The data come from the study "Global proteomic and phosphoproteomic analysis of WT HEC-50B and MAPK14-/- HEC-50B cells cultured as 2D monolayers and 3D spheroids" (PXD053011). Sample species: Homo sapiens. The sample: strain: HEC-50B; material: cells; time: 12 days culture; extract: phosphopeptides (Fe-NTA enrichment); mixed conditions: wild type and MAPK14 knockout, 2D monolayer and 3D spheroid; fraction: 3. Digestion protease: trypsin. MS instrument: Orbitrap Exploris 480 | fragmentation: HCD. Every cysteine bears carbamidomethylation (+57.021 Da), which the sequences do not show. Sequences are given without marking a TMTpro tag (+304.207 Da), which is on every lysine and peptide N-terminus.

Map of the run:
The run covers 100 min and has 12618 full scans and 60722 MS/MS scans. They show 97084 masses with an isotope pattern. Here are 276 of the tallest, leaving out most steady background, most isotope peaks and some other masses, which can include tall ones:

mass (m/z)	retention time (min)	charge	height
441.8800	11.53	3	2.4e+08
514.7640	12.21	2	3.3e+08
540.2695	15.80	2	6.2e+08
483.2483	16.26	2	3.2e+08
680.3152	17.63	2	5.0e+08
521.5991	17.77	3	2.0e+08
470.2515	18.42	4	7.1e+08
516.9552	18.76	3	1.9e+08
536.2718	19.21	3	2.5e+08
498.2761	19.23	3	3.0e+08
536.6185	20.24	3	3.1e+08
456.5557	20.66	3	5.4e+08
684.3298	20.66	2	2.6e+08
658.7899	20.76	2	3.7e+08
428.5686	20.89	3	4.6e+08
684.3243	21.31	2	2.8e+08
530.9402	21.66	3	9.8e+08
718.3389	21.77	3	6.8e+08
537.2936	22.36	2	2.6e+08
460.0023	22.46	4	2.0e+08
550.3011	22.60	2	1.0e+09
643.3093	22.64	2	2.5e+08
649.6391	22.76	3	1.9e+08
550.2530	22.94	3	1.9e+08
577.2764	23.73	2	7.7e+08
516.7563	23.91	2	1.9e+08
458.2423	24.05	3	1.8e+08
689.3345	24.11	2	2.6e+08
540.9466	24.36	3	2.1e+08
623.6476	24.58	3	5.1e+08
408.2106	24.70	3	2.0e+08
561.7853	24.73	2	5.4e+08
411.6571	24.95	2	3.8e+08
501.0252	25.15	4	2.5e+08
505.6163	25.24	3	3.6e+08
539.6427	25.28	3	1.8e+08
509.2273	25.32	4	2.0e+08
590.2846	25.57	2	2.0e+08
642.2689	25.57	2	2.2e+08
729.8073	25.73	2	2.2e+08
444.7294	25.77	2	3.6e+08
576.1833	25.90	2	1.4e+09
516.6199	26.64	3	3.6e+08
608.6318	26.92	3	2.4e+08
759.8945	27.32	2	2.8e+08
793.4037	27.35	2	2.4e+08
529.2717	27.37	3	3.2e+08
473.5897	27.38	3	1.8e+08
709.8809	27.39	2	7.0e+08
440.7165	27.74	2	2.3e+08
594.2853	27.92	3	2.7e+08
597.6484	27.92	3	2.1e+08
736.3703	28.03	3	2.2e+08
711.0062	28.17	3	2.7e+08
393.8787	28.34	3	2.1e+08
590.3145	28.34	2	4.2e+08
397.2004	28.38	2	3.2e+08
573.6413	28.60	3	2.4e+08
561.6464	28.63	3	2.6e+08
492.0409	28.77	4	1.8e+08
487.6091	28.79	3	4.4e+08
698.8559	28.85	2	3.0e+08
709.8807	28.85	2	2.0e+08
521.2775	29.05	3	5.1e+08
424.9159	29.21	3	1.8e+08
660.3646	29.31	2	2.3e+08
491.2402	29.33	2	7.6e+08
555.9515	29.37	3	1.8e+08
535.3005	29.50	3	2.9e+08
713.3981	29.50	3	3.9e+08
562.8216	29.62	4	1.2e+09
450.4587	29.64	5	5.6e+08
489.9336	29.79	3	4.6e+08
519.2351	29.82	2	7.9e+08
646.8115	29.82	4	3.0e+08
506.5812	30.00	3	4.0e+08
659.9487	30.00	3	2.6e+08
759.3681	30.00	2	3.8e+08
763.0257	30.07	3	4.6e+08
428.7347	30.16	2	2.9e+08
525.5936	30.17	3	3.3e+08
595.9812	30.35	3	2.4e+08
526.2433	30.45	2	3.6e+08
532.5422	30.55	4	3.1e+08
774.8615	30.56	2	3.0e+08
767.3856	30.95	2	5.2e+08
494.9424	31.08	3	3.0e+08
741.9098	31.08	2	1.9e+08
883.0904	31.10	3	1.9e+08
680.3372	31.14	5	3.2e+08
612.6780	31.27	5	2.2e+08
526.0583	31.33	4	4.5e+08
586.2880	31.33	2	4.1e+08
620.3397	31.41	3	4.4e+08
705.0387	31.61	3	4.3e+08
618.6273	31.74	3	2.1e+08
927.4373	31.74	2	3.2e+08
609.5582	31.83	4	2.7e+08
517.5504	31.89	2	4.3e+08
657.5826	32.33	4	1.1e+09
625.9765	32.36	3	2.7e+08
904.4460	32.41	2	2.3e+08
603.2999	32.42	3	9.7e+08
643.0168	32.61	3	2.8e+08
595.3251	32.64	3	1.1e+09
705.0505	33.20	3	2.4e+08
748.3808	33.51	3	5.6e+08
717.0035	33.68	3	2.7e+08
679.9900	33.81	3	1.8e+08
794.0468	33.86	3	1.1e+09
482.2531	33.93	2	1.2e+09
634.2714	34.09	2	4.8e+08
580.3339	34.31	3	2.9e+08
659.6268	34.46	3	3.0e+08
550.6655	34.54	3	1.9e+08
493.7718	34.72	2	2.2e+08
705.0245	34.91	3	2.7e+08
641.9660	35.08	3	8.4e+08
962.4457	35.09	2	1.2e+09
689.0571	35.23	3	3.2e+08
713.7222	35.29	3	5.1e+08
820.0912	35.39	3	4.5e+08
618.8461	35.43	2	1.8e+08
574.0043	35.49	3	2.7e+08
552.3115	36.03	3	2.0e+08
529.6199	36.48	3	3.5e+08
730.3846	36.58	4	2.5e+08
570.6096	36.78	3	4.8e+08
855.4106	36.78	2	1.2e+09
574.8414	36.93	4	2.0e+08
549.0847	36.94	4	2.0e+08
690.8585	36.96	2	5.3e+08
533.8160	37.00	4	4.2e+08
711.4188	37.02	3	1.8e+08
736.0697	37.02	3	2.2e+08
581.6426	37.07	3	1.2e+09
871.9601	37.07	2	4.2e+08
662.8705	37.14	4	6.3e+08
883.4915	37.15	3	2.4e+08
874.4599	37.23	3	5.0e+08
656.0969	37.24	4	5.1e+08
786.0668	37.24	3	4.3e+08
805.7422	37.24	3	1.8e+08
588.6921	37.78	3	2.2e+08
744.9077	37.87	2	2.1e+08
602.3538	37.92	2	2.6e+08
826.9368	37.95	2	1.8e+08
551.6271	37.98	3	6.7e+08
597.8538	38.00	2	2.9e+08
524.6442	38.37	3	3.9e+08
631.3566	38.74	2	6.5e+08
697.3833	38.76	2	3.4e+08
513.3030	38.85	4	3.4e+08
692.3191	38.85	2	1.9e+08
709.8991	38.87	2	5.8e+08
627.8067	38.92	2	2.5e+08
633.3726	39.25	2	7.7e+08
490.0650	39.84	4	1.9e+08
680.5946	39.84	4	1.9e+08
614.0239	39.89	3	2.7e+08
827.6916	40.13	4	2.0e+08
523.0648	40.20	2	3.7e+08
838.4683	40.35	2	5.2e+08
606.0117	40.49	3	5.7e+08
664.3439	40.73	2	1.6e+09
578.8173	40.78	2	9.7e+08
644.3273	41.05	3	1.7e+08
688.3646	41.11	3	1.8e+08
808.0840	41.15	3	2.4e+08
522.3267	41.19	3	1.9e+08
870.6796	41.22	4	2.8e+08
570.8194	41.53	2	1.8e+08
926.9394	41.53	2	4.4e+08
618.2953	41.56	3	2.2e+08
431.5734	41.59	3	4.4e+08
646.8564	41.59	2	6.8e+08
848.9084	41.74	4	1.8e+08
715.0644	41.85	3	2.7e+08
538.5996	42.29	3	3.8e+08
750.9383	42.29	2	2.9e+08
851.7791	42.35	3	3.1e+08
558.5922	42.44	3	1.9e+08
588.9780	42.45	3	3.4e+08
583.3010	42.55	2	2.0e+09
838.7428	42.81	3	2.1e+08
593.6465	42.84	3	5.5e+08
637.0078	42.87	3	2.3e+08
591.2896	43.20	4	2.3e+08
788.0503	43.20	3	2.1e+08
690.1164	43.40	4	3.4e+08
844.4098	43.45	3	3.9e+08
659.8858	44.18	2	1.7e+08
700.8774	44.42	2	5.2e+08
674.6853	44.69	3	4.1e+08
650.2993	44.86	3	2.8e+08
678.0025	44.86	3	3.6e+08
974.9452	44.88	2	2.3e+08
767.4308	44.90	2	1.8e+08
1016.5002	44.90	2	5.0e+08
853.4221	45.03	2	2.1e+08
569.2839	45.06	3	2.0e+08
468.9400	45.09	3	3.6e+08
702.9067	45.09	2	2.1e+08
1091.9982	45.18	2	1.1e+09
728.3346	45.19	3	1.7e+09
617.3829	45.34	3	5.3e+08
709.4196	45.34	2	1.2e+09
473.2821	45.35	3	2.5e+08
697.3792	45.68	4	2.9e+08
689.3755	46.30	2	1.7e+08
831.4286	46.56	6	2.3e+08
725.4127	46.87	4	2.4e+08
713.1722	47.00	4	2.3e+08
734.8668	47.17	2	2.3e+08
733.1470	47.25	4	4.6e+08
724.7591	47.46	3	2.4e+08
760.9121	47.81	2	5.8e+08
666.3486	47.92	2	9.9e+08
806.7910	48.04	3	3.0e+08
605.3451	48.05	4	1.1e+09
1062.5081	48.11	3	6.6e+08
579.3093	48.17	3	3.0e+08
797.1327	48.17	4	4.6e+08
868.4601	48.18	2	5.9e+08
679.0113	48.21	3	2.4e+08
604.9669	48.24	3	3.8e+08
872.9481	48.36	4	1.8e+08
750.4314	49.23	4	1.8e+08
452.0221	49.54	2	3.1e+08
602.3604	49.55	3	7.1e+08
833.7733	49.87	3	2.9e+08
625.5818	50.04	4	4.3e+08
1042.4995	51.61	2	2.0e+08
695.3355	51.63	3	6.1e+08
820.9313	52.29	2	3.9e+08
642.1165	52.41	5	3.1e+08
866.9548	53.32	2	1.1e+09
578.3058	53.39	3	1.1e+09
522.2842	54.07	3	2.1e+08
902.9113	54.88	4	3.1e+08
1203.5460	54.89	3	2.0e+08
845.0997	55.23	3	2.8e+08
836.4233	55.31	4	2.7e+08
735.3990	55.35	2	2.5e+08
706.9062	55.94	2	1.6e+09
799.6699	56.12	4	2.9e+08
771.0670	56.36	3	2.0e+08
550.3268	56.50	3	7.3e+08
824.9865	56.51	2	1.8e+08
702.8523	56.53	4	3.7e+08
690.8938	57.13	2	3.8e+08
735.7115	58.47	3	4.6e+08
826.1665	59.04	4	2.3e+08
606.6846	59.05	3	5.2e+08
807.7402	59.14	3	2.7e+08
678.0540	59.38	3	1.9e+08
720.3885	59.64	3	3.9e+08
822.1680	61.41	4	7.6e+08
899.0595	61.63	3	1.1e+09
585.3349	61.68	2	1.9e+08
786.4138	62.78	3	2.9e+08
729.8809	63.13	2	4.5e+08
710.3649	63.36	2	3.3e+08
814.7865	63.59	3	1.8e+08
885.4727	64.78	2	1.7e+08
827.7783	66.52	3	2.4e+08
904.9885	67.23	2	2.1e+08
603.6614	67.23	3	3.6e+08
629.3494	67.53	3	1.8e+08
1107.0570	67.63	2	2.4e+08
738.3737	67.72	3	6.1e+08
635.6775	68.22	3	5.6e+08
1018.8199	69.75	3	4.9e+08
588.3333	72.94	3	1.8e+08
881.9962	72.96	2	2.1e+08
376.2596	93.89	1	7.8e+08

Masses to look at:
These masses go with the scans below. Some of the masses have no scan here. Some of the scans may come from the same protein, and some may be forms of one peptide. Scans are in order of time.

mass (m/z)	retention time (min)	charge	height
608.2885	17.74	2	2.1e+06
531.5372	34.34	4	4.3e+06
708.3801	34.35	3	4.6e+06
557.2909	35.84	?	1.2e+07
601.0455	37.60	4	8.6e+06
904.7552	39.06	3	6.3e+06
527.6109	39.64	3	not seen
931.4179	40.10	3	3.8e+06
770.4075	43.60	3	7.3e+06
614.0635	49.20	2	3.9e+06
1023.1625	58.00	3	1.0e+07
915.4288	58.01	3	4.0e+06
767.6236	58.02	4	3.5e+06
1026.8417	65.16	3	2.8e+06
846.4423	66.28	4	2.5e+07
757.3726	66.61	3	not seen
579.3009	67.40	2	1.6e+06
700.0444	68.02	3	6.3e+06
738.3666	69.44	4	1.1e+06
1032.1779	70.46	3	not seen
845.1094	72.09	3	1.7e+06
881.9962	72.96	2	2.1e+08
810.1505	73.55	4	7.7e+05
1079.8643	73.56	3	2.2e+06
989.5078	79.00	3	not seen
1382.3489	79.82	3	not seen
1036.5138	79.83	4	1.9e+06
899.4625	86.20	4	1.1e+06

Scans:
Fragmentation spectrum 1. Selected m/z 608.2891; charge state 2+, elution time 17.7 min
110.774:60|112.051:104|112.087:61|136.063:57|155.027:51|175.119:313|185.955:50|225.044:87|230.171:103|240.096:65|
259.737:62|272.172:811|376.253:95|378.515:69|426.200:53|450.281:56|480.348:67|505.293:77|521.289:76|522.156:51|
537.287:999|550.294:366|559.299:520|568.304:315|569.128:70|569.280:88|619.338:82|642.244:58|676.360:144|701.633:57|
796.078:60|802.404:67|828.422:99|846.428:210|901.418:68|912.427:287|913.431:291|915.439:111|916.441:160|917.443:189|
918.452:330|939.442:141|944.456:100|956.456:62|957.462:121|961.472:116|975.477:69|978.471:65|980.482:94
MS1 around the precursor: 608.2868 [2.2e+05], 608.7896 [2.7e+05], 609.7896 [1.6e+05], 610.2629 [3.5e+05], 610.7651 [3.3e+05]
Putative peptide: AENGTS[Phospho]PR
ID confidence: 0.98
Protein: Translocating chain-associated membrane protein 2 (TRAM2, Q15035)
Annotation:
  175.119 y1 +R
  272.172 y2 +P
  376.253 b1 +A
  505.293 b2 +E
  619.338 b3 +N
  676.360 b4 +G
  846.428 b6-H3PO4
  559.299 p-H3PO4 2+
  112.087 imm R-NH3

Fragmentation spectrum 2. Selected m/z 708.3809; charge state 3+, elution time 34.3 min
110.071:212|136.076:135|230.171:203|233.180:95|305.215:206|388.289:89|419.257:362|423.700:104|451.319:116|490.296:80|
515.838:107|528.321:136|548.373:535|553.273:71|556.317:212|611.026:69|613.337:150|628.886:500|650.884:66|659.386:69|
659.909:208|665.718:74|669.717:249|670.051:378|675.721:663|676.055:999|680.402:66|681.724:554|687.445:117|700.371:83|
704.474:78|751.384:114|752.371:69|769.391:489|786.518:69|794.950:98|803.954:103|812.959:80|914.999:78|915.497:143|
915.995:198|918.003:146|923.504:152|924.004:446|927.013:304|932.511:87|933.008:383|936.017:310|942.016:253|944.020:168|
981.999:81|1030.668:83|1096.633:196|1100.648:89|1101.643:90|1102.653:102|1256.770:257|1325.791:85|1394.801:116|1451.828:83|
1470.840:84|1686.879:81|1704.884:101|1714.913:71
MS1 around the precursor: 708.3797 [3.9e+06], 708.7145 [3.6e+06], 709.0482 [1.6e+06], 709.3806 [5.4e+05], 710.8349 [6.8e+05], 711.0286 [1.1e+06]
Putative peptide: NHGSS[Phospho]PEQVVRPK
ID confidence: 0.99
Protein: E3 ubiquitin-protein ligase Praja-2 (PJA2, O43164)
Annotation:
  451.319 y1 +K
  548.373 y2 +P
  704.474 y3 +R
  1030.668 y6 +QVV
  515.838 y6 2+
  1256.770 y8 +PE
  628.886 y8 2+
  1704.884 y12
  419.257 b1 +N
  556.317 b2 +H
  613.337 b3 +G
  700.371 b4 +S
  687.445 y3-NH3
  786.518 y4-NH3
  1325.791 y9-H3PO4
  1686.879 y12-H2O
  803.954 y12-H3PO4 2+
  769.391 b5-H3PO4
  528.321 a2
  675.721 p-H3PO4 3+
  110.071 imm H
  305.215 tag ion
  676.055 p-H3PO4 3+ 13C

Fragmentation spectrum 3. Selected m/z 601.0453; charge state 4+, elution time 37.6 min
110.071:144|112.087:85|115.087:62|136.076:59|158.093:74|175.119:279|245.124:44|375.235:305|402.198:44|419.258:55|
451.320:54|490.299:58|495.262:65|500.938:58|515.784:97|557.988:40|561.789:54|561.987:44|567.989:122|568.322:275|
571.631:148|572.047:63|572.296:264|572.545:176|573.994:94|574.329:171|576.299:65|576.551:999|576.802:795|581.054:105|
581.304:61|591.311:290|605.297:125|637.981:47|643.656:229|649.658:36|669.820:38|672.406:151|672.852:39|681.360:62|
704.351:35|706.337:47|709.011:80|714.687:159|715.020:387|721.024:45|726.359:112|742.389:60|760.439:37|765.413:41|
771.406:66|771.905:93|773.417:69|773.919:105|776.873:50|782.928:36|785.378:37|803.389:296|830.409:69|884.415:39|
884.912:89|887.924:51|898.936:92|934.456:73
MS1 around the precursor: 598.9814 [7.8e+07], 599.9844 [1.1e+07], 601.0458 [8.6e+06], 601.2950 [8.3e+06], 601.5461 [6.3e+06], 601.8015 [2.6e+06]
Putative peptide: NAHS[Phospho]RLESYRPDTDLSR
ID confidence: 0.98
Protein: Cyclin-Y (CCNY, Q8ND76)
Annotation:
  175.119 y1 +R
  375.235 y3 +LS
  591.311 y5 +TD
  706.337 y6 +D
  803.389 y7 +P
  402.198 y7 2+
  561.789 y9 2+ +YR
  605.297 y10 2+ +S
  669.820 y11 2+ +E
  726.359 y12 2+ +L
  419.258 b1 +N
  490.299 b2 +A
  637.981 b13 3+
  158.093 y1-NH3
  245.124 y2-NH3
  785.378 y7-H2O
  672.852 b9-H3PO4 2+
  576.551 p-H3PO4 4+
  110.071 imm H
  112.087 imm R-NH3
  136.076 imm Y
  576.802 p-H3PO4 4+ 13C

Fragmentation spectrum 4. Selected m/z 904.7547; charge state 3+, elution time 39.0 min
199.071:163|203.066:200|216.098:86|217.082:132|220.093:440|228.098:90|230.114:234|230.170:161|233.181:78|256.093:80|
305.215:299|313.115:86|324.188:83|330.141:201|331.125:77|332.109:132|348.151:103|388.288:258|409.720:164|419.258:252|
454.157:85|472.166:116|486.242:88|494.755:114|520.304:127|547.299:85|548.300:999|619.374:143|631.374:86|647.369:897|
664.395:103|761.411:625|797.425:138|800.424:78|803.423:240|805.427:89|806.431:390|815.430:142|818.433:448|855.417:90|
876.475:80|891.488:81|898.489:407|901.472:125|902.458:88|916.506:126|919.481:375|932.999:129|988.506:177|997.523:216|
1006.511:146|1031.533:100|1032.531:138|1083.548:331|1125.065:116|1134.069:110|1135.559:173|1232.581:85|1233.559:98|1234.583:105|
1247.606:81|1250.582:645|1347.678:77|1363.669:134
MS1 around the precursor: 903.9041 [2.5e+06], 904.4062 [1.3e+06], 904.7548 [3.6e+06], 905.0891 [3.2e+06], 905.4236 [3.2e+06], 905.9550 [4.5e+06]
Putative peptide: NEVNGTSEDIKS[Phospho]EGDTQSN
ID confidence: 0.98
Protein: Luc7-like protein 3 (LUC7L3, O95232)
Annotation:
  220.093 y2 +SN
  348.151 y3 +Q
  419.258 b1 +N
  548.300 b2 +E
  647.369 b3 +V
  761.411 b4 +N
  818.433 b5 +G
  919.481 b6 +T
  1006.511 b7 +S
  1135.559 b8 +E
  1250.582 b9 +D
  1363.669 b10 +I
  898.489 b11 2+ +K
  203.066 y2-NH3
  330.141 y3-H2O
  331.125 y3-NH3
  800.424 b5-H2O
  901.472 b6-H2O
  902.458 b6-NH3
  988.506 b7-H2O
  1232.581 b9-H2O
  1233.559 b9-NH3
  932.999 b12-H3PO4 2+
  997.523 b13-H3PO4 2+
  1083.548 b15-H3PO4 2+
  1134.069 b16-H3PO4 2+
  520.304 a2
  619.374 a3
  891.488 a6
  199.071 internal-SE-H2O
  216.098 internal-QS
  217.082 internal-SE
  230.114 internal-TQ
  332.109 internal-SED
  305.215 tag ion

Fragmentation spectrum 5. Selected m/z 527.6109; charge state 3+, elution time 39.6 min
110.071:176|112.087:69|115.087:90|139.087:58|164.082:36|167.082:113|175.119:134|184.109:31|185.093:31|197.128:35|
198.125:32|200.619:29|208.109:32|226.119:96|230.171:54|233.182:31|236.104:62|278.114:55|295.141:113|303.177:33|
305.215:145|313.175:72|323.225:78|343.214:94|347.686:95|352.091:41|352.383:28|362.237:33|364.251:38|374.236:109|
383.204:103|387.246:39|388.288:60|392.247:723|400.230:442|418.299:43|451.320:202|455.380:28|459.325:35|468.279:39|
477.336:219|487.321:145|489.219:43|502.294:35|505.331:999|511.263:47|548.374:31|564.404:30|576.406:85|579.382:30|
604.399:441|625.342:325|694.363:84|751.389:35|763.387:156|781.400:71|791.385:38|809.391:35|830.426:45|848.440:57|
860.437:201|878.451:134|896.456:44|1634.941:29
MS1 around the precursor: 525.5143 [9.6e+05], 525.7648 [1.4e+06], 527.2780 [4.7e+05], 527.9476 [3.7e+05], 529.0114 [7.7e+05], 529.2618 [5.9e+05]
Putative peptide: SIVPSS[Phospho]PQPQR isolated at M+1
ID confidence: 0.95
Protein: Stromal interaction molecule 2 (STIM2, Q9P246)
Annotation:
  175.119 y1 +R
  303.177 y2 +Q
  400.230 y3 +P
  200.619 y3 2+
  625.342 y5 +PQ
  313.175 y5 2+
  392.247 b1 +S
  505.331 b2 +I
  604.399 b3 +V
  383.204 y3-NH3
  511.263 y4-NH3
  694.363 y6-H3PO4
  347.686 y6-H3PO4 2+
  781.400 y7-H3PO4
  878.451 y8-H3PO4
  487.321 b2-H2O
  364.251 a1
  477.336 a2
  576.406 a3
  167.082 internal-PS-H2O
  185.093 internal-PS
  197.128 internal-VP
  198.125 internal-PQ-CO
  226.119 internal-PQ
  352.091 internal-PSS[Phospho]
  112.087 imm R-NH3
  305.215 tag ion

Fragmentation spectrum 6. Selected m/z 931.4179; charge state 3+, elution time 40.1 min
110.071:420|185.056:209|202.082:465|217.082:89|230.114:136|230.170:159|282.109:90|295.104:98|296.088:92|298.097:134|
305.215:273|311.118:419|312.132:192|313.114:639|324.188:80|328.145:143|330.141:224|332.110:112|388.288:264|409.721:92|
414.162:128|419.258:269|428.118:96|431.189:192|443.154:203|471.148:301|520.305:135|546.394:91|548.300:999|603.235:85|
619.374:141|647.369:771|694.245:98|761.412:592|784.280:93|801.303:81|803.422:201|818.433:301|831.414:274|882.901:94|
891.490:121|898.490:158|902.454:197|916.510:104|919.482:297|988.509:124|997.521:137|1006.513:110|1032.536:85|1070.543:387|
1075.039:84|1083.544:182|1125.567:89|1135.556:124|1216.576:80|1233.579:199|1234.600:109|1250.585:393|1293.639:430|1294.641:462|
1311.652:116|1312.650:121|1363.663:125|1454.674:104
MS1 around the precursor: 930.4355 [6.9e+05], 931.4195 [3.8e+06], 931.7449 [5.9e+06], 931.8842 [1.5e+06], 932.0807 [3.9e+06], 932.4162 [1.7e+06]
Compared with scan 4, the neutral mass is about 79.99 Da heavier. The peaks in common include scan 4's b4, b5, b6, b7, b8, b9, b10 and b11 2+.
Putative peptide: NEVNGTSEDIKS[Phospho]EGDTQS[Phospho]N
ID confidence: 0.90
Protein: Luc7-like protein 3 (LUC7L3, O95232)
Annotation:
  428.118 y3 +QS[Phospho]N
  419.258 b1 +N
  548.300 b2 +E
  647.369 b3 +V
  761.412 b4 +N
  818.433 b5 +G
  919.482 b6 +T
  1006.513 b7 +S
  1135.556 b8 +E
  1250.585 b9 +D
  1363.663 b10 +I
  898.490 b11 2+ +K
  202.082 y2-H3PO4
  330.141 y3-H3PO4
  431.189 y4-H3PO4
  603.235 y6-H3PO4
  902.454 b6-NH3
  988.509 b7-H2O
  997.521 b13-H3PO4 2+
  1083.544 b15-H3PO4 2+
  520.305 a2
  619.374 a3
  891.490 a6
  217.082 internal-SE
  230.114 internal-TQ
  332.110 internal-SED
  546.394 internal-IK
  305.215 tag ion

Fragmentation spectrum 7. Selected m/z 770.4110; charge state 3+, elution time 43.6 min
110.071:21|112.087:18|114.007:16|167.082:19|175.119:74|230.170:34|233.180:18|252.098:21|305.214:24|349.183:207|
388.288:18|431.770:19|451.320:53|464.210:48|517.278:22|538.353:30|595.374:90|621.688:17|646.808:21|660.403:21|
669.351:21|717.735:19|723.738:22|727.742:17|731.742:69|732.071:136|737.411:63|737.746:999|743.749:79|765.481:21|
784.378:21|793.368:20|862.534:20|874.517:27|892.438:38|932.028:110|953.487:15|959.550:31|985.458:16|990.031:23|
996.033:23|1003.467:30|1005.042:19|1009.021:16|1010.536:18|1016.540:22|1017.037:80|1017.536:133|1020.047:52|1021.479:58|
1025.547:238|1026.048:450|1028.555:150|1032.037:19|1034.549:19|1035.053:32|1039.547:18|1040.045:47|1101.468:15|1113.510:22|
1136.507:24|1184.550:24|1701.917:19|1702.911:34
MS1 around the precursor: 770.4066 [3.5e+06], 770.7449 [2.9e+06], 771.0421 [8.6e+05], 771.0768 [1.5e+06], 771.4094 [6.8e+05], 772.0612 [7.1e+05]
Putative peptide: KIS[Phospho]RDEVSLEDSSR
ID confidence: 0.90
Protein: Stromal interaction molecule 2 (STIM2, Q9P246)
Annotation:
  175.119 y1 +R
  349.183 y3 +SS
  464.210 y4 +D
  793.368 y7 +SLE
  892.438 y8 +V
  1021.479 y9 +E
  1136.507 y10 +D
  646.808 y11 2+ +R
  1003.467 y9-H2O
  660.403 b6-H3PO4 2+
  874.517 b10-H3PO4 2+
  932.028 b11-H3PO4 2+
  737.746 p-H3PO4 3+
  112.087 imm R-NH3
  305.214 tag ion

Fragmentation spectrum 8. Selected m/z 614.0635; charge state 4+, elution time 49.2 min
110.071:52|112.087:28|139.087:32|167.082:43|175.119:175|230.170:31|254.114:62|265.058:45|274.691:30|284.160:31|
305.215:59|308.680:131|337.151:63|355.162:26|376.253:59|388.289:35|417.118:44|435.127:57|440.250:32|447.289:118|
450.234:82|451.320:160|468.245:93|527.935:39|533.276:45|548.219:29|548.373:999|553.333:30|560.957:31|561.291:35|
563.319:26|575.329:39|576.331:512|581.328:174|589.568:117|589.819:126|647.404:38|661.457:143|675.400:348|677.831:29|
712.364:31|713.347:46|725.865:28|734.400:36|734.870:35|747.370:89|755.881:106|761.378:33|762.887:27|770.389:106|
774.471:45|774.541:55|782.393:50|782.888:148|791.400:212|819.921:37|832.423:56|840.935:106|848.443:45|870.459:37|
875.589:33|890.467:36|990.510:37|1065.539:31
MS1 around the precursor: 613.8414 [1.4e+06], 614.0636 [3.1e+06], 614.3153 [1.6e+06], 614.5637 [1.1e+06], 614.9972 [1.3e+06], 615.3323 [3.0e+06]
Putative peptide: AAEVVASAMRPGPES[Phospho]PSTRR
ID confidence: 0.95
Protein: Isoform 2 of AP-4 complex accessory subunit Tepsin (TEPSIN, Q96N21-2)
Annotation:
  175.119 y1 +R
  308.680 y5 2+
  337.151 y8 3+ +PES[Phospho]
  376.253 b1 +A
  447.289 b2 +A
  576.331 b3 +E
  675.400 b4 +V
  774.471 b5 +V
  1065.539 y10-H3PO4
  533.276 y10-H3PO4 2+
  712.364 y13-H3PO4 2+
  755.881 y14-H3PO4 2+
  791.400 y15-H3PO4 2+
  840.935 y16-H3PO4 2+
  890.467 y17-H3PO4 2+
  990.510 y19-H3PO4 2+
  870.459 b15-H3PO4 2+
  647.404 a4
  589.568 p-H3PO4 4+
  112.087 imm R-NH3
  305.215 tag ion
  589.819 p-H3PO4 4+ 13C

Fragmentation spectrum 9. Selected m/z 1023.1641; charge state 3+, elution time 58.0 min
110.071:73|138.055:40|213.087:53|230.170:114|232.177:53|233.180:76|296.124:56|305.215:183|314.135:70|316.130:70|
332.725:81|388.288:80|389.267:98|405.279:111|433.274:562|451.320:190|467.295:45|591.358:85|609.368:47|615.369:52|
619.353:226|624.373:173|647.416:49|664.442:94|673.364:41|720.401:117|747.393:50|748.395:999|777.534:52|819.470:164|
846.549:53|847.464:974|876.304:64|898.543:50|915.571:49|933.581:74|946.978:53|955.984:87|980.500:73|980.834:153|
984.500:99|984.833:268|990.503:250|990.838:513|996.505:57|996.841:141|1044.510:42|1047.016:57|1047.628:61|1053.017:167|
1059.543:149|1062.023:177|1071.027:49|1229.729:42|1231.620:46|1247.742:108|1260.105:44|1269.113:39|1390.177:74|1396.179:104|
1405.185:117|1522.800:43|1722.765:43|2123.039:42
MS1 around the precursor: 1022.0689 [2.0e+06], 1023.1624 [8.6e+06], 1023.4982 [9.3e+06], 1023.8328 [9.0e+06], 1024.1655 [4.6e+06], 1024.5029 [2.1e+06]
Putative peptide: QWEVPDTASECDSLNSS[Phospho]IGRK
ID confidence: 0.90
Lower-ranked matches: QWEVPDTASECDSLNS[Phospho]SIGRK (prob. 0.05)
Protein: Stromal interaction molecule 2 (STIM2, Q9P246)
Annotation, assuming the first:
  451.320 y1 +K
  664.442 y3 +GR
  332.725 y3 2+
  777.534 y4 +I
  389.267 y4 2+
  673.364 y9 2+
  433.274 b1 +Q
  619.353 b2 +W
  748.395 b3 +E
  847.464 b4 +V
  1059.543 b6 +PD
  1231.620 b8 +TA
  1722.765 b12
  647.416 y3-NH3
  846.549 y5-H3PO4
  933.581 y6-H3PO4
  467.295 y6-H3PO4 2+
  1047.628 y7-H3PO4
  1247.742 y9-H3PO4
  624.373 y9-H3PO4 2+
  1522.800 y11-H3PO4
  955.984 y15-H3PO4 2+
  2123.039 y17-H3PO4
  1062.023 y17-H3PO4 2+
  1269.113 y20-H3PO4 2+
  1260.105 b20-H3PO4 2+
  405.279 a1
  591.358 a2
  720.401 a3
  819.470 a4
  990.503 p-H3PO4 3+
  213.087 internal-PD
  296.124 internal-PDT-H2O
  314.135 internal-PDT
  316.130 internal-WE
  305.215 tag ion
  990.838 p-H3PO4 3+ 13C

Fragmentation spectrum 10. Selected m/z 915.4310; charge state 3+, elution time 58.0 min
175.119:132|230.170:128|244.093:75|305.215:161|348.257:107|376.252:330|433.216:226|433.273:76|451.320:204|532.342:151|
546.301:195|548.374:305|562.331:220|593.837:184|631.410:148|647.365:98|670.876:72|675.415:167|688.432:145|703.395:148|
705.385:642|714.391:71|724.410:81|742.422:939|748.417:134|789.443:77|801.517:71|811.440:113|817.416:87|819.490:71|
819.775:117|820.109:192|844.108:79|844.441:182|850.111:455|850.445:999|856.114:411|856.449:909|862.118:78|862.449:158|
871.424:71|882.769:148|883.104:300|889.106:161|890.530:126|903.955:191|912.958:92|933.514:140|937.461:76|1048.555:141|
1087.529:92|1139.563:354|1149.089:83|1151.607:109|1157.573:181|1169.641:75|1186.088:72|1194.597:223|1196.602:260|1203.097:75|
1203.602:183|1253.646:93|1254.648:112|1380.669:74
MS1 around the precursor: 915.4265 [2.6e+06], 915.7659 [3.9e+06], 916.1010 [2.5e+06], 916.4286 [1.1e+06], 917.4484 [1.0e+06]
Putative peptide: AWLGGGSPRPGS[Phospho]PACS[Phospho]PVLGSGGR
ID confidence: 0.99
Protein: Diacylglycerol kinase theta (DGKQ, P52824)
Annotation:
  175.119 y1 +R
  433.216 y5
  546.301 y6 +L
  742.422 y8 +PV
  376.252 b1 +A
  562.331 b2 +W
  675.415 b3 +L
  933.514 b7
  593.837 b9 2+ +PR
  670.876 b11 2+ +PG
  724.410 y8-H2O
  811.440 y9-H3PO4
  1139.563 y12-H3PO4
  1169.641 b9-NH3
  705.385 b12-H3PO4 2+
  348.257 a1
  882.769 p-H3PO4 3+
  305.215 tag ion
  883.104 p-H3PO4 3+ 13C

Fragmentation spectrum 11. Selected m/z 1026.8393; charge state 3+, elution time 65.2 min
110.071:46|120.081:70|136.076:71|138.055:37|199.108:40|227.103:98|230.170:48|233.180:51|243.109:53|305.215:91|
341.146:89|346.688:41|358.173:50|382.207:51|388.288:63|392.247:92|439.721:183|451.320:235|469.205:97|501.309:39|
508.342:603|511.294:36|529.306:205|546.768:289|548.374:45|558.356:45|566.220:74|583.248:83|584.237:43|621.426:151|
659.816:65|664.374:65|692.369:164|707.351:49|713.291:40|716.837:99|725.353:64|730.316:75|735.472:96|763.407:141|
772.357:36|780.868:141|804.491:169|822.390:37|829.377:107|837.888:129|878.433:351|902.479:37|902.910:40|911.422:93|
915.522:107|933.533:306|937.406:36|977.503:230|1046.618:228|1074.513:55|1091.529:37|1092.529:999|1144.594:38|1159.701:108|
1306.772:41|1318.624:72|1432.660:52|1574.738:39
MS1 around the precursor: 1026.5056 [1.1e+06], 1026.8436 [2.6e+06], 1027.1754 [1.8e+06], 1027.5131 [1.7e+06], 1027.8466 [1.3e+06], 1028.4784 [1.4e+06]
Putative peptide: SHYADVDPENQNFLLES[Phospho]NLGK
ID confidence: 0.99
Protein: Sodium-coupled neutral amino acid symporter 2 (SLC38A2, Q96QD8)
Annotation:
  451.320 y1 +K
  508.342 y2 +G
  621.426 y3 +L
  735.472 y4 +N
  1144.594 y7 +LES[Phospho]
  392.247 b1 +S
  529.306 b2 +H
  692.369 b3 +Y
  346.688 b3 2+
  763.407 b4 +A
  382.207 b4 2+
  878.433 b5 +D
  439.721 b5 2+
  977.503 b6 +V
  1092.529 b7 +D
  546.768 b7 2+
  1318.624 b9 +PE
  659.816 b9 2+
  1432.660 b10 +N
  716.837 b10 2+
  780.868 b11 2+ +Q
  837.888 b12 2+ +N
  911.422 b13 2+ +F
  804.491 y5-H3PO4
  933.533 y6-H3PO4
  1046.618 y7-H3PO4
  1159.701 y8-H3PO4
  1306.772 y9-H3PO4
  511.294 b2-H2O
  1074.513 b7-H2O
  772.357 b11-NH3 2+
  829.377 b12-NH3 2+
  902.910 b13-NH3 2+
  501.309 a2
  664.374 a3
  199.108 internal-PE-CO
  227.103 internal-PE
  243.109 internal-NQ
  341.146 internal-PEN
  469.205 internal-PENQ
  583.248 internal-PENQN
  730.316 internal-PENQNF
  110.071 imm H
  120.081 imm F
  136.076 imm Y
  305.215 tag ion

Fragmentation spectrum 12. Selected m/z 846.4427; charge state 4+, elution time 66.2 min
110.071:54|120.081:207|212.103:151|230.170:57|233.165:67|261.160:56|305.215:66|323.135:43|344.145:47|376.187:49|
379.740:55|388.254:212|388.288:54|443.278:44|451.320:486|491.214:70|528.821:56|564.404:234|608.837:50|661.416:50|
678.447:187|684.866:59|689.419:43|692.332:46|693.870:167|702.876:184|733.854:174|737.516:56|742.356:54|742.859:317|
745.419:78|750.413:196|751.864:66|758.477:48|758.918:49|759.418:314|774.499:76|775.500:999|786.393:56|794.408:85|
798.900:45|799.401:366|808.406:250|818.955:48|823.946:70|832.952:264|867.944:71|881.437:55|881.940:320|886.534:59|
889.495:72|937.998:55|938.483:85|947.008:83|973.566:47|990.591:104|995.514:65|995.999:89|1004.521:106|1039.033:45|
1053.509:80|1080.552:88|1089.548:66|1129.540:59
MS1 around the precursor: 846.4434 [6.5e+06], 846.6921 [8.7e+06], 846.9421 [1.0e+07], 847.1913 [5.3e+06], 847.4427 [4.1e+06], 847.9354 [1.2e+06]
Putative peptide: KYS[Phospho]SCSTIFLDDSTVSQPNLK
ID confidence: 0.55
Lower-ranked matches: KYSS[Phospho]CSTIFLDDSTVSQPNLK (prob. 0.45)
Protein: Cyclin-Y (CCNY, Q8ND76)
Annotation, assuming the first:
  451.320 y1 +K
  564.404 y2 +L
  678.447 y3 +N
  775.500 y4 +P
  388.254 y4 2+
  990.591 y6 +SQ
  737.516 b1 +K
  751.864 b7 2+
  808.406 b8 2+ +I
  881.940 b9 2+ +F
  938.483 b10 2+ +L
  995.999 b11 2+ +D
  1053.509 b12 2+ +D
  661.416 y3-NH3
  758.477 y4-NH3
  379.740 y4-NH3 2+
  886.534 y5-NH3
  973.566 y6-NH3
  528.821 b4-H3PO4 2+
  608.837 b5-H3PO4 2+
  692.332 b6-H2O 2+
  702.876 b7-H3PO4 2+
  742.859 b7-H2O 2+
  759.418 b8-H3PO4 2+
  799.401 b8-H2O 2+
  832.952 b9-H3PO4 2+
  889.495 b10-H3PO4 2+
  947.008 b11-H3PO4 2+
  1004.521 b12-H3PO4 2+
  212.103 internal-PN
  233.165 internal-IF-CO
  261.160 internal-IF
  344.145 internal-LDD
  376.187 internal-FLD
  491.214 internal-FLDD
  120.081 imm F
  305.215 tag ion

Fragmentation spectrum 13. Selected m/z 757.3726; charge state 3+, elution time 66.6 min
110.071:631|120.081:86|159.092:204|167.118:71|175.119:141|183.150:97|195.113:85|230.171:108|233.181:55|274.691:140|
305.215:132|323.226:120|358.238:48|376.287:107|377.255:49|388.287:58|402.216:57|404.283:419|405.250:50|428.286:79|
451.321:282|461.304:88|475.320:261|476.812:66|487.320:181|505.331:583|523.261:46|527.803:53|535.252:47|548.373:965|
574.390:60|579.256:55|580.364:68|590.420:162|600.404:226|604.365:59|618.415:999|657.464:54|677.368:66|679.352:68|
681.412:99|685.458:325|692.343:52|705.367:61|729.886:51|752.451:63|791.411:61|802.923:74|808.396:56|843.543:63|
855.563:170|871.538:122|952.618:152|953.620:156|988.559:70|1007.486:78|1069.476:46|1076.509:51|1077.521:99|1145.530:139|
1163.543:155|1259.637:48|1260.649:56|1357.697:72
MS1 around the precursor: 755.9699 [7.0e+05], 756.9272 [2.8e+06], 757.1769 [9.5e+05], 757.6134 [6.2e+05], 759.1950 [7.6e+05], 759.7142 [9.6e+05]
Putative peptide: VAPLWHSS[Phospho]SEVISMADR isolated at M+1
ID confidence: 0.75
Lower-ranked matches: VAPLWHS[Phospho]SSEVISMADR isolated at M+1 (prob. 0.20)
Protein: Signal-induced proliferation-associated 1-like protein 1 (SIPA1L1, O43166)
Annotation, assuming the first:
  175.119 y1 +R
  579.256 y5
  692.343 y6 +I
  791.411 y7 +V
  1007.486 y9 +SE
  404.283 b1 +V
  475.320 b2 +A
  685.458 b4 +PL
  871.538 b5 +W
  1076.509 y10-H3PO4
  1163.543 y11-H3PO4
  376.287 a1
  657.464 a4
  843.543 a5
  110.071 imm H
  159.092 imm W
  305.215 tag ion
  1077.521 y10-H3PO4 13C

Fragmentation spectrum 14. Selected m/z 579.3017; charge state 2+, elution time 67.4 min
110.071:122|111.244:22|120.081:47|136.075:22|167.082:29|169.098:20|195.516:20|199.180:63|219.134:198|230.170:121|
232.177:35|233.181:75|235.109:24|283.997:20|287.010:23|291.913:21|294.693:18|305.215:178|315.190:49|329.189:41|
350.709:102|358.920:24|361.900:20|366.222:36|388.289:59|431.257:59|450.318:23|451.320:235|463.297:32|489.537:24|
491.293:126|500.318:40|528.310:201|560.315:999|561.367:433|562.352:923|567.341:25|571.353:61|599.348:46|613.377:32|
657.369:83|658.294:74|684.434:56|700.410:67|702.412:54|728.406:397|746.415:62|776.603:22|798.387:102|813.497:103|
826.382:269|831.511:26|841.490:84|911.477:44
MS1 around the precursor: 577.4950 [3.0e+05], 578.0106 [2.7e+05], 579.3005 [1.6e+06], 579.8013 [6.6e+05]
Putative peptide: WS[Phospho]PAIIS
ID confidence: 0.99
Protein: Cyclin-Y (CCNY, Q8ND76)
Annotation:
  219.134 y2 +IS
  491.293 b1 +W
  658.294 b2 +S[Phospho]
  826.382 b4 +PA
  560.315 b2-H3PO4
  657.369 b3-H3PO4
  728.406 b4-H3PO4
  841.490 b5-H3PO4
  463.297 a1
  798.387 a4
  305.215 tag ion

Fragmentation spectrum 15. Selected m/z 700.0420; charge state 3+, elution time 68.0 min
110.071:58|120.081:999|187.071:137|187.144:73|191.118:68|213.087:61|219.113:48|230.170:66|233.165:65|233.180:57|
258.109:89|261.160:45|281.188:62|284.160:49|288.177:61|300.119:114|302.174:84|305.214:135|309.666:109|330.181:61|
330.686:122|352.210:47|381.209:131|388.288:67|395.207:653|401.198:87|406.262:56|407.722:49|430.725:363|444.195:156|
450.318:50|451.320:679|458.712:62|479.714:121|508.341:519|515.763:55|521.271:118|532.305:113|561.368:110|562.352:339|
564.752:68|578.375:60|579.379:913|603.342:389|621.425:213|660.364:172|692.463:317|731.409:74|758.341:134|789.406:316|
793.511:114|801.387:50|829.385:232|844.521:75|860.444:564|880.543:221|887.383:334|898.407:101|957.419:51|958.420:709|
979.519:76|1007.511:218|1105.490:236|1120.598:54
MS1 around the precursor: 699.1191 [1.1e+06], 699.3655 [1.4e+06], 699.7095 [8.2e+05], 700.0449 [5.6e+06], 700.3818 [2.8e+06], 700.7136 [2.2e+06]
Putative peptide: TGS[Phospho]AGEAFLSTIQK
ID confidence: 0.98
Protein: Isoform 2 of AP-4 complex accessory subunit Tepsin (TEPSIN, Q96N21-2)
Annotation:
  451.320 y1 +K
  579.379 y2 +Q
  692.463 y3 +I
  793.511 y4 +T
  880.543 y5 +S
  406.262 b1 +T
  758.341 b5
  887.383 b6 +E
  958.420 b7 +A
  1105.490 b8 +F
  561.368 y2-H2O
  562.352 y2-NH3
  532.305 b3-H3PO4
  603.342 b4-H3PO4
  660.364 b5-H3PO4
  789.406 b6-H3PO4
  860.444 b7-H3PO4
  1007.511 b8-H3PO4
  1120.598 b9-H3PO4
  187.071 internal-GE
  191.118 internal-AF-CO
  219.113 internal-AF
  233.165 internal-FL-CO
  258.109 internal-AGE
  261.160 internal-FL
  120.081 imm F
  305.214 tag ion

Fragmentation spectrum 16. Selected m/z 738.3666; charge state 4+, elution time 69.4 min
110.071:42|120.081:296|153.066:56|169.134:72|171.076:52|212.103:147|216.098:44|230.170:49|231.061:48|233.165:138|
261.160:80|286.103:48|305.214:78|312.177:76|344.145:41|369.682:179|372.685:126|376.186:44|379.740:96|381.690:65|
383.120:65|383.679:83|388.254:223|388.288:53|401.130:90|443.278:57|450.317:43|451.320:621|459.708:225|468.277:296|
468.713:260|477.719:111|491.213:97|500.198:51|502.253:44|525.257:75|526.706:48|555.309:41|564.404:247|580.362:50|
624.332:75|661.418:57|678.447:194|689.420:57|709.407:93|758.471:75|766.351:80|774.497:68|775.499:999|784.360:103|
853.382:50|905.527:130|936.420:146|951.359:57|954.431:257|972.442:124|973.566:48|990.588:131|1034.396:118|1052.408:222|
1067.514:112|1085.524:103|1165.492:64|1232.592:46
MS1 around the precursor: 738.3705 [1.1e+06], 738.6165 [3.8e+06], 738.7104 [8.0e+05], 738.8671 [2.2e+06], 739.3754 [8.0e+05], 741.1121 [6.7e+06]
Putative peptide: YSS[Phospho]CSTIFLDDSTVSQPNLK
ID confidence: 0.90
Protein: Cyclin-Y (CCNY, Q8ND76)
Annotation:
  451.320 y1 +K
  564.404 y2 +L
  678.447 y3 +N
  775.499 y4 +P
  388.254 y4 2+
  990.588 y6 +SQ
  468.277 b1 +Y
  555.309 b2 +S
  661.418 y3-NH3
  758.471 y4-NH3
  379.740 y4-NH3 2+
  973.566 y6-NH3
  624.332 b3-H3PO4
  784.360 b4-H3PO4
  951.359 b5-H2O
  972.442 b6-H3PO4
  1052.408 b6-H2O
  1085.524 b7-H3PO4
  1165.492 b7-H2O
  1232.592 b8-H3PO4
  212.103 internal-PN
  216.098 internal-SQ
  231.061 internal-DD
  233.165 internal-IF-CO
  261.160 internal-IF
  344.145 internal-LDD
  376.186 internal-FLD
  491.213 internal-FLDD
  120.081 imm F
  305.214 tag ion

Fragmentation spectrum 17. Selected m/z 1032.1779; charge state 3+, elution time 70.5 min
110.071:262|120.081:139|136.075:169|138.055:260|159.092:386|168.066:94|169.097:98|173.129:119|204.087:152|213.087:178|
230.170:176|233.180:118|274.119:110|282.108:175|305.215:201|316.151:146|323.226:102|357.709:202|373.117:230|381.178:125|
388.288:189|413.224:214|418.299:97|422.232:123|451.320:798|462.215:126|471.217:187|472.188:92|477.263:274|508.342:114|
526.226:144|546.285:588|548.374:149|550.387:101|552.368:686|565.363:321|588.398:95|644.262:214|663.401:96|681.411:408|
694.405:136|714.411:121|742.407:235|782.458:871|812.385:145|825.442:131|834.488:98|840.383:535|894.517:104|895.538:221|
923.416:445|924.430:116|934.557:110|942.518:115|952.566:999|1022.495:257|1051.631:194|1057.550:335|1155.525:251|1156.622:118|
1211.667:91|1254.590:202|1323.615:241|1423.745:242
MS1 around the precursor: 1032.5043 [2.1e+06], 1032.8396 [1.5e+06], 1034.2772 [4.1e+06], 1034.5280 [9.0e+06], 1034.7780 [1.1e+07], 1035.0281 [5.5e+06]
Putative peptide: GDS[Phospho]PVTVDVSWGSPDCVGLTETK
ID confidence: 0.90
Protein: Stromal interaction molecule 2 (STIM2, Q9P246)
Annotation:
  451.320 y1 +K
  552.368 y2 +T
  681.411 y3 +E
  782.458 y4 +T
  895.538 y5 +L
  952.566 y6 +G
  1051.631 y7 +V
  1211.667 y8 +C
  1423.745 y10 +PD
  477.263 b2 +GD
  644.262 b3 +S[Phospho]
  840.383 b5 +PV
  1155.525 b8 +TVD
  1254.590 b9 +V
  663.401 y3-H2O
  934.557 y6-H2O
  546.285 b3-H3PO4
  742.407 b5-H3PO4
  923.416 b6-H2O
  942.518 b7-H3PO4
  1022.495 b7-H2O
  1057.550 b8-H3PO4
  1156.622 b9-H3PO4
  1323.615 b10-H2O
  812.385 a5
  213.087 internal-PD
  274.119 internal-SW
  316.151 internal-TVD
  373.117 internal-PDC
  472.188 internal-PDCV
  159.092 imm W
  305.215 tag ion

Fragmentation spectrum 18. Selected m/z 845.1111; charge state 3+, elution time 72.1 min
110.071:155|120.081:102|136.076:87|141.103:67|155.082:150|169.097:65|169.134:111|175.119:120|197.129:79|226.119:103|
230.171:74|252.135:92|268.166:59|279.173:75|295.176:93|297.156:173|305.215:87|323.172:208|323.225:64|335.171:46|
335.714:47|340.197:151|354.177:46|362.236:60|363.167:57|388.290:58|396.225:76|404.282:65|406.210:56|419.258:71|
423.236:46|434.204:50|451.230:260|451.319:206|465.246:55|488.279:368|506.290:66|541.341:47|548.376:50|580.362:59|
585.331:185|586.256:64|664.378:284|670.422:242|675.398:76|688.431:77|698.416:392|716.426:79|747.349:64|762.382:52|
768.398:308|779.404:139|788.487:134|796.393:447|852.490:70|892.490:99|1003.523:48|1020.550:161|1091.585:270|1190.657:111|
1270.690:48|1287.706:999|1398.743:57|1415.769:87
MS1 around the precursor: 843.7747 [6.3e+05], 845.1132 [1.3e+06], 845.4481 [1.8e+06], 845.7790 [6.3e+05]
Putative peptide: GGS[Phospho]PLPGPAQPVAQLDLQTFR
ID confidence: 0.99
Protein: Cyclin-O (CCNO, P22674)
Annotation:
  175.119 y1 +R
  423.236 y3 +TF
  664.378 y5 +LQ
  779.404 y6 +D
  892.490 y7 +L
  1020.550 y8 +Q
  1091.585 y9 +A
  1190.657 y10 +V
  1287.706 y11 +P
  1415.769 y12 +Q
  362.236 b1 +G
  419.258 b2 +G
  586.256 b3 +S[Phospho]
  796.393 b5 +PL
  406.210 y3-NH3
  762.382 y6-NH3
  1003.523 y8-NH3
  1270.690 y11-NH3
  1398.743 y12-NH3
  488.279 b3-H3PO4
  585.331 b4-H3PO4
  698.416 b5-H3PO4
  852.490 b7-H3PO4
  768.398 a5
  141.103 internal-PA-CO
  155.082 internal-PG
  169.097 internal-PA
  169.134 internal-PV-CO
  197.129 internal-PV
  226.119 internal-QP
  252.135 internal-PGP
  268.166 internal-LPG
  297.156 internal-PAQ
  323.172 internal-PGPA
  354.177 internal-GPAQ
  396.225 internal-AQPV
  451.230 internal-PGPAQ
  120.081 imm F
  305.215 tag ion

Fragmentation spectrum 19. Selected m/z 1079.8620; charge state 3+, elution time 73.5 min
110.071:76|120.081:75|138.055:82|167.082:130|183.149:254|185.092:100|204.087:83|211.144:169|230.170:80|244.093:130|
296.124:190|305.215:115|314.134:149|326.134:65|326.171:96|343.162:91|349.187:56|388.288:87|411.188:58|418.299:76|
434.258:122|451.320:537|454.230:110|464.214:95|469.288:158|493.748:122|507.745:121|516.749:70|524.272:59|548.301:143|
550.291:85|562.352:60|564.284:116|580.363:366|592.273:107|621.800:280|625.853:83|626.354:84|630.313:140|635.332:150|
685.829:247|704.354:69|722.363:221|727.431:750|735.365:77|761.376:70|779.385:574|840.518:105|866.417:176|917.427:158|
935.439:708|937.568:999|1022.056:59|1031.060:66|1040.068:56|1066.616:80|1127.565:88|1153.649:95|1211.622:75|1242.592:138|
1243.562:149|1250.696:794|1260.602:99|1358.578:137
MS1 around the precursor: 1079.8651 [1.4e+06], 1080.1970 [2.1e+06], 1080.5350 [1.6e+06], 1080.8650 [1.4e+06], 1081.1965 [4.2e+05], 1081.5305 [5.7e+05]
Putative peptide: ENSSGSS[Phospho]PLDQVDSSLPSEPIFEK
ID confidence: 0.98
Protein: E3 ubiquitin-protein ligase Praja-2 (PJA2, O43164)
Annotation:
  451.320 y1 +K
  580.363 y2 +E
  727.431 y3 +F
  840.518 y4 +I
  937.568 y5 +P
  469.288 y5 2+
  1066.616 y6 +E
  1153.649 y7 +S
  1250.696 y8 +P
  625.853 y8 2+
  434.258 b1 +E
  548.301 b2 +N
  635.332 b3 +S
  722.363 b4 +S
  779.385 b5 +G
  866.417 b6 +S
  1243.562 b9 +S[Phospho]PL
  1358.578 b10 +D
  562.352 y2-H2O
  704.354 b4-H2O
  761.376 b5-H2O
  935.439 b7-H3PO4
  1260.602 b10-H3PO4
  167.082 internal-PS-H2O
  183.149 internal-PL-CO
  185.092 internal-PS
  211.144 internal-PL
  244.093 internal-DQ
  296.124 internal-PSE-H2O
  314.134 internal-PSE
  326.171 internal-PLD
  343.162 internal-DQV
  411.188 internal-PSEP
  454.230 internal-PLDQ
  524.272 internal-PSEPI
  120.081 imm F
  305.215 tag ion
  626.354 y8 2+ 13C

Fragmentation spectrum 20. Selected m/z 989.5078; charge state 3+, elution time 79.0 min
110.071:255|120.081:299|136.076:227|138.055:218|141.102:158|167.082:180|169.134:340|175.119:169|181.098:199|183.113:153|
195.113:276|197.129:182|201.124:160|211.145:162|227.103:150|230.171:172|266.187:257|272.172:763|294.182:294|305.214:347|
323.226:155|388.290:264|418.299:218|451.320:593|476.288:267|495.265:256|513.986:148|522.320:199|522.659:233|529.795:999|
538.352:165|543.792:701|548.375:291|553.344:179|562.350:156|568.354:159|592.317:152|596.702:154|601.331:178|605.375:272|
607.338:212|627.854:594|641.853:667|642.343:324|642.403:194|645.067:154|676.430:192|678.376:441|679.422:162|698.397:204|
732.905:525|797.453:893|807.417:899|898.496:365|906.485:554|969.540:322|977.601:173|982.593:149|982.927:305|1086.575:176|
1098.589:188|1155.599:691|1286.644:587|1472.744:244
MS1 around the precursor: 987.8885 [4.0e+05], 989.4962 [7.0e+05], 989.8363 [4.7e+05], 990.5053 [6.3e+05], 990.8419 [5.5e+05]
Putative peptide: TNSAEVT[Phospho]PPVLSVMGEATPVSIEPR isolated at M+1
ID confidence: 0.99
Protein: Mitotic deacetylase-associated SANT domain protein (MIDEAS, Q6PJG2)
Annotation:
  175.119 y1 +R
  272.172 y2 +P
  601.331 y5 +SIE
  797.453 y7 +PV
  898.496 y8 +T
  969.540 y9 +A
  1098.589 y10 +E
  1155.599 y11 +G
  1286.644 y12 +M
  1472.744 y14 +SV
  607.338 b3 +TNS
  678.376 b4 +A
  807.417 b5 +E
  906.485 b6 +V
  1086.575 b8-H3PO4
  294.182 internal-PPV
  305.214 tag ion

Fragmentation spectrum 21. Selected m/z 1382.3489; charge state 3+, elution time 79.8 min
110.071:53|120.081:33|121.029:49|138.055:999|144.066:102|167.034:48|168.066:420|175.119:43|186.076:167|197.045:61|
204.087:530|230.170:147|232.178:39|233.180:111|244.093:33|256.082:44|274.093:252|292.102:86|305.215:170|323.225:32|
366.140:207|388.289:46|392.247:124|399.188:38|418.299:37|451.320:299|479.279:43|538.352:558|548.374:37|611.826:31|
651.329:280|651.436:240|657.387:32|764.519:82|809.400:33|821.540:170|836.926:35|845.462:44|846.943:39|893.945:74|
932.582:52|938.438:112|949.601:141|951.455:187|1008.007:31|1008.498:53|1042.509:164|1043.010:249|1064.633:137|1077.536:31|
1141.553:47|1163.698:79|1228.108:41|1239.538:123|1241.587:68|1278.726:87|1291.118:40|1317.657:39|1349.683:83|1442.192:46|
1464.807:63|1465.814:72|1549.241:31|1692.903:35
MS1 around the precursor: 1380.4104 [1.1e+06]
Putative peptide: SSGDGTEWDKDDLS[Phospho]PTAEVWDVDQGLISK isolated at M+2
ID confidence: 0.98
Protein: Striatin-3 (STRN3, Q13033)
Annotation:
  451.320 y1 +K
  538.352 y2 +S
  651.436 y3 +I
  764.519 y4 +L
  821.540 y5 +G
  949.601 y6 +Q
  1064.633 y7 +D
  1163.698 y8 +V
  1278.726 y9 +D
  1464.807 y10 +W
  1692.903 y12 +EV
  392.247 b1 +S
  479.279 b2 +S
  651.329 b4 +GD
  809.400 b6 +GT
  938.438 b7 +E
  1239.538 b9 +WD
  893.945 b11 2+ +KD
  951.455 b12 2+ +D
  1008.007 b13 2+ +L
  932.582 y6-NH3
  1042.509 b14-H3PO4 2+
  1141.553 b16-H3PO4 2+
  1241.587 b18-H3PO4 2+
  1291.118 b19-H3PO4 2+
  244.093 internal-DQ
  399.188 internal-PTAE
  305.215 tag ion
  1043.010 b14-H3PO4 2+ 13C
  1465.814 y10 13C

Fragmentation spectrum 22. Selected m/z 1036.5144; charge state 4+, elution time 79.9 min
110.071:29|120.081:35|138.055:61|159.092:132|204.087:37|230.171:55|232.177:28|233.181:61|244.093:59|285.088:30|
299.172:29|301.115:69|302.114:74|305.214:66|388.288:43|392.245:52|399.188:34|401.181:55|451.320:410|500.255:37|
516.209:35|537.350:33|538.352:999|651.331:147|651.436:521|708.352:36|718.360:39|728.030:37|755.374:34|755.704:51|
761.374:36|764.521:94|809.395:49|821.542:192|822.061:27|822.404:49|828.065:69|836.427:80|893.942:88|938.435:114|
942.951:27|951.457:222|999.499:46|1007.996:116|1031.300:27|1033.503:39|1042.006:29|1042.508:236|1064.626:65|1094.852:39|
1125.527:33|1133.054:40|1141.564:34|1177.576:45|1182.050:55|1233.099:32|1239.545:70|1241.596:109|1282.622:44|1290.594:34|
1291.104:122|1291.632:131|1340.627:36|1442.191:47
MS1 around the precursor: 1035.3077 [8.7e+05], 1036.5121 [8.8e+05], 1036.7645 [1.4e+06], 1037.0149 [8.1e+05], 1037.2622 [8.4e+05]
Putative peptide: SSGDGTEWDKDDLS[Phospho]PTAEVWDVDQGLISK
ID confidence: 0.98
Protein: Striatin-3 (STRN3, Q13033)
Annotation:
  451.320 y1 +K
  538.352 y2 +S
  651.436 y3 +I
  764.521 y4 +L
  821.542 y5 +G
  1064.626 y7 +DQ
  392.245 b1 +S
  651.331 b4 +SGD
  708.352 b5 +G
  809.395 b6 +T
  938.435 b7 +E
  1239.545 b9 +WD
  836.427 b10 2+ +K
  893.942 b11 2+ +D
  951.457 b12 2+ +D
  1007.996 b13 2+ +L
  1290.594 b18 2+
  1042.508 b14-H3PO4 2+
  1141.564 b16-H3PO4 2+
  1241.596 b18-H3PO4 2+
  244.093 internal-DQ
  299.172 internal-QGL
  301.115 internal-DQG
  302.114 internal-WD
  399.188 internal-PTAE
  401.181 internal-VWD
  516.209 internal-WDVD
  159.092 imm W
  305.214 tag ion

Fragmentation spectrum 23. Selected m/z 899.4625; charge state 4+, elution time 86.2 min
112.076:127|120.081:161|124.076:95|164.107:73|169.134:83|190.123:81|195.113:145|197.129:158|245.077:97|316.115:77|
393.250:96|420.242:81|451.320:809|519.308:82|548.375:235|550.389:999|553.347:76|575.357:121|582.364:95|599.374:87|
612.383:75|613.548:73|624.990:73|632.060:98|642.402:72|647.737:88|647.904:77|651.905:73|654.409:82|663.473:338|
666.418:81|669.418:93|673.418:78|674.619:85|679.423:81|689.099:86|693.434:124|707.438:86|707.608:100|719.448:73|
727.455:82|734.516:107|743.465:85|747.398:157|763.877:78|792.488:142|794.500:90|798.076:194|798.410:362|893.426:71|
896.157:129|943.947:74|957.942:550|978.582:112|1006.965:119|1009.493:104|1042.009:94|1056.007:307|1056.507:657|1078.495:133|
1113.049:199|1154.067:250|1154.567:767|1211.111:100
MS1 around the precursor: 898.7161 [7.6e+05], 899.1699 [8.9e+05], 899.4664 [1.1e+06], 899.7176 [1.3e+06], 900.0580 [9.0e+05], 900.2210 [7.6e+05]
Putative peptide: DVNNFDQDFTREEPVLT[Phospho]LVDEAIVK
ID confidence: 0.99
Protein: Protein kinase C epsilon type (PRKCE, Q02156)
Annotation:
  451.320 y1 +K
  550.389 y2 +V
  663.473 y3 +I
  734.516 y4 +A
  978.582 y6 +DE
  420.242 b1 +D
  519.308 b2 +V
  747.398 b4 +NN
  1009.493 b6 +FD
  893.426 b12 2+
  957.942 b13 2+ +E
  1056.007 b15 2+ +PV
  743.465 y11-H3PO4 2+
  1154.067 b17-H3PO4 2+
  316.115 internal-DEA
  120.081 imm F
  1056.507 b15 2+ 13C

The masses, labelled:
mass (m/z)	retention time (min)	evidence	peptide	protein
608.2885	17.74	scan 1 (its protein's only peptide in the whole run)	AENGTS[Phospho]PR	TRAM2 (rests on one peptide)
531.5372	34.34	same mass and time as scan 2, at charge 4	NHGSS[Phospho]PEQVVRPK	PJA2
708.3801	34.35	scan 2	NHGSS[Phospho]PEQVVRPK	PJA2
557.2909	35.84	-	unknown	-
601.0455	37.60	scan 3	NAHS[Phospho]RLESYRPDTDLSR	CCNY
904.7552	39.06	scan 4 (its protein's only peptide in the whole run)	NEVNGTSEDIKS[Phospho]EGDTQSN	LUC7L3 (rests on one peptide)
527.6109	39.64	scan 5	SIVPSS[Phospho]PQPQR isolated at M+1	STIM2
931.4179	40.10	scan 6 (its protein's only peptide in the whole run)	NEVNGTSEDIKS[Phospho]EGDTQS[Phospho]N	LUC7L3 (rests on one peptide)
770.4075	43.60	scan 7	KIS[Phospho]RDEVSLEDSSR	STIM2
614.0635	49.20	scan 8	AAEVVASAMRPGPES[Phospho]PSTRR	TEPSIN
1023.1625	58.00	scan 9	QWEVPDTASECDSLNSS[Phospho]IGRK (site uncertain)	STIM2
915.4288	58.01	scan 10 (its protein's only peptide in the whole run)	AWLGGGSPRPGS[Phospho]PACS[Phospho]PVLGSGGR	DGKQ (rests on one peptide)
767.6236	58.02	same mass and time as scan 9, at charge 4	QWEVPDTASECDSLNSS[Phospho]IGRK (site uncertain)	STIM2
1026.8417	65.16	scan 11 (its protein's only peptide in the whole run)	SHYADVDPENQNFLLES[Phospho]NLGK	SLC38A2 (rests on one peptide)
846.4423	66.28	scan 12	KYS[Phospho]SCSTIFLDDSTVSQPNLK (site uncertain)	CCNY
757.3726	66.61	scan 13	VAPLWHSS[Phospho]SEVISMADR isolated at M+1 (site uncertain)	SIPA1L1
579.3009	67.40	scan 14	WS[Phospho]PAIIS	CCNY
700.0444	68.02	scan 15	TGS[Phospho]AGEAFLSTIQK	TEPSIN
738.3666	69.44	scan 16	YSS[Phospho]CSTIFLDDSTVSQPNLK	CCNY
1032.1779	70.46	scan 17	GDS[Phospho]PVTVDVSWGSPDCVGLTETK	STIM2
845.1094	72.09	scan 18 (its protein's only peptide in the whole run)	GGS[Phospho]PLPGPAQPVAQLDLQTFR	CCNO (rests on one peptide)
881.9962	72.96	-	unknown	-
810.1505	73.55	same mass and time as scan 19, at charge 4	ENSSGSS[Phospho]PLDQVDSSLPSEPIFEK	PJA2
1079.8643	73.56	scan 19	ENSSGSS[Phospho]PLDQVDSSLPSEPIFEK	PJA2
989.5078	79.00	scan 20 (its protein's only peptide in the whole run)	TNSAEVT[Phospho]PPVLSVMGEATPVSIEPR isolated at M+1	MIDEAS (rests on one peptide)
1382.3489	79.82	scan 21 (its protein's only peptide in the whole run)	SSGDGTEWDKDDLS[Phospho]PTAEVWDVDQGLISK isolated at M+2	STRN3 (rests on one peptide)
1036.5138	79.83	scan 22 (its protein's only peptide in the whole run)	SSGDGTEWDKDDLS[Phospho]PTAEVWDVDQGLISK	STRN3 (rests on one peptide)
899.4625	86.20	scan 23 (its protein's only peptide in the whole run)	DVNNFDQDFTREEPVLT[Phospho]LVDEAIVK	PRKCE (rests on one peptide)

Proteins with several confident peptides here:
- Scans 2 and 19: 2 peptides of E3 ubiquitin-protein ligase Praja-2 (PJA2, O43164). These scans cover residues 74-97 and 305-317 of its 708 residues.
- Scans 3, 12, 14 and 16: 4 peptides of Cyclin-Y (CCNY, Q8ND76). These scans cover residues 18-34, 97-117 and 335-341 of its 341 residues.
- Scans 5, 7, 9 and 17: 4 peptides of Stromal interaction molecule 2 (STIM2, Q9P246). These scans cover residues 518-528, 587-607 and 624-660 of its 746 residues.
- Scans 8 and 15: 2 peptides of Isoform 2 of AP-4 complex accessory subunit Tepsin (TEPSIN, Q96N21-2). These scans cover residues 23-56 of its 441 residues.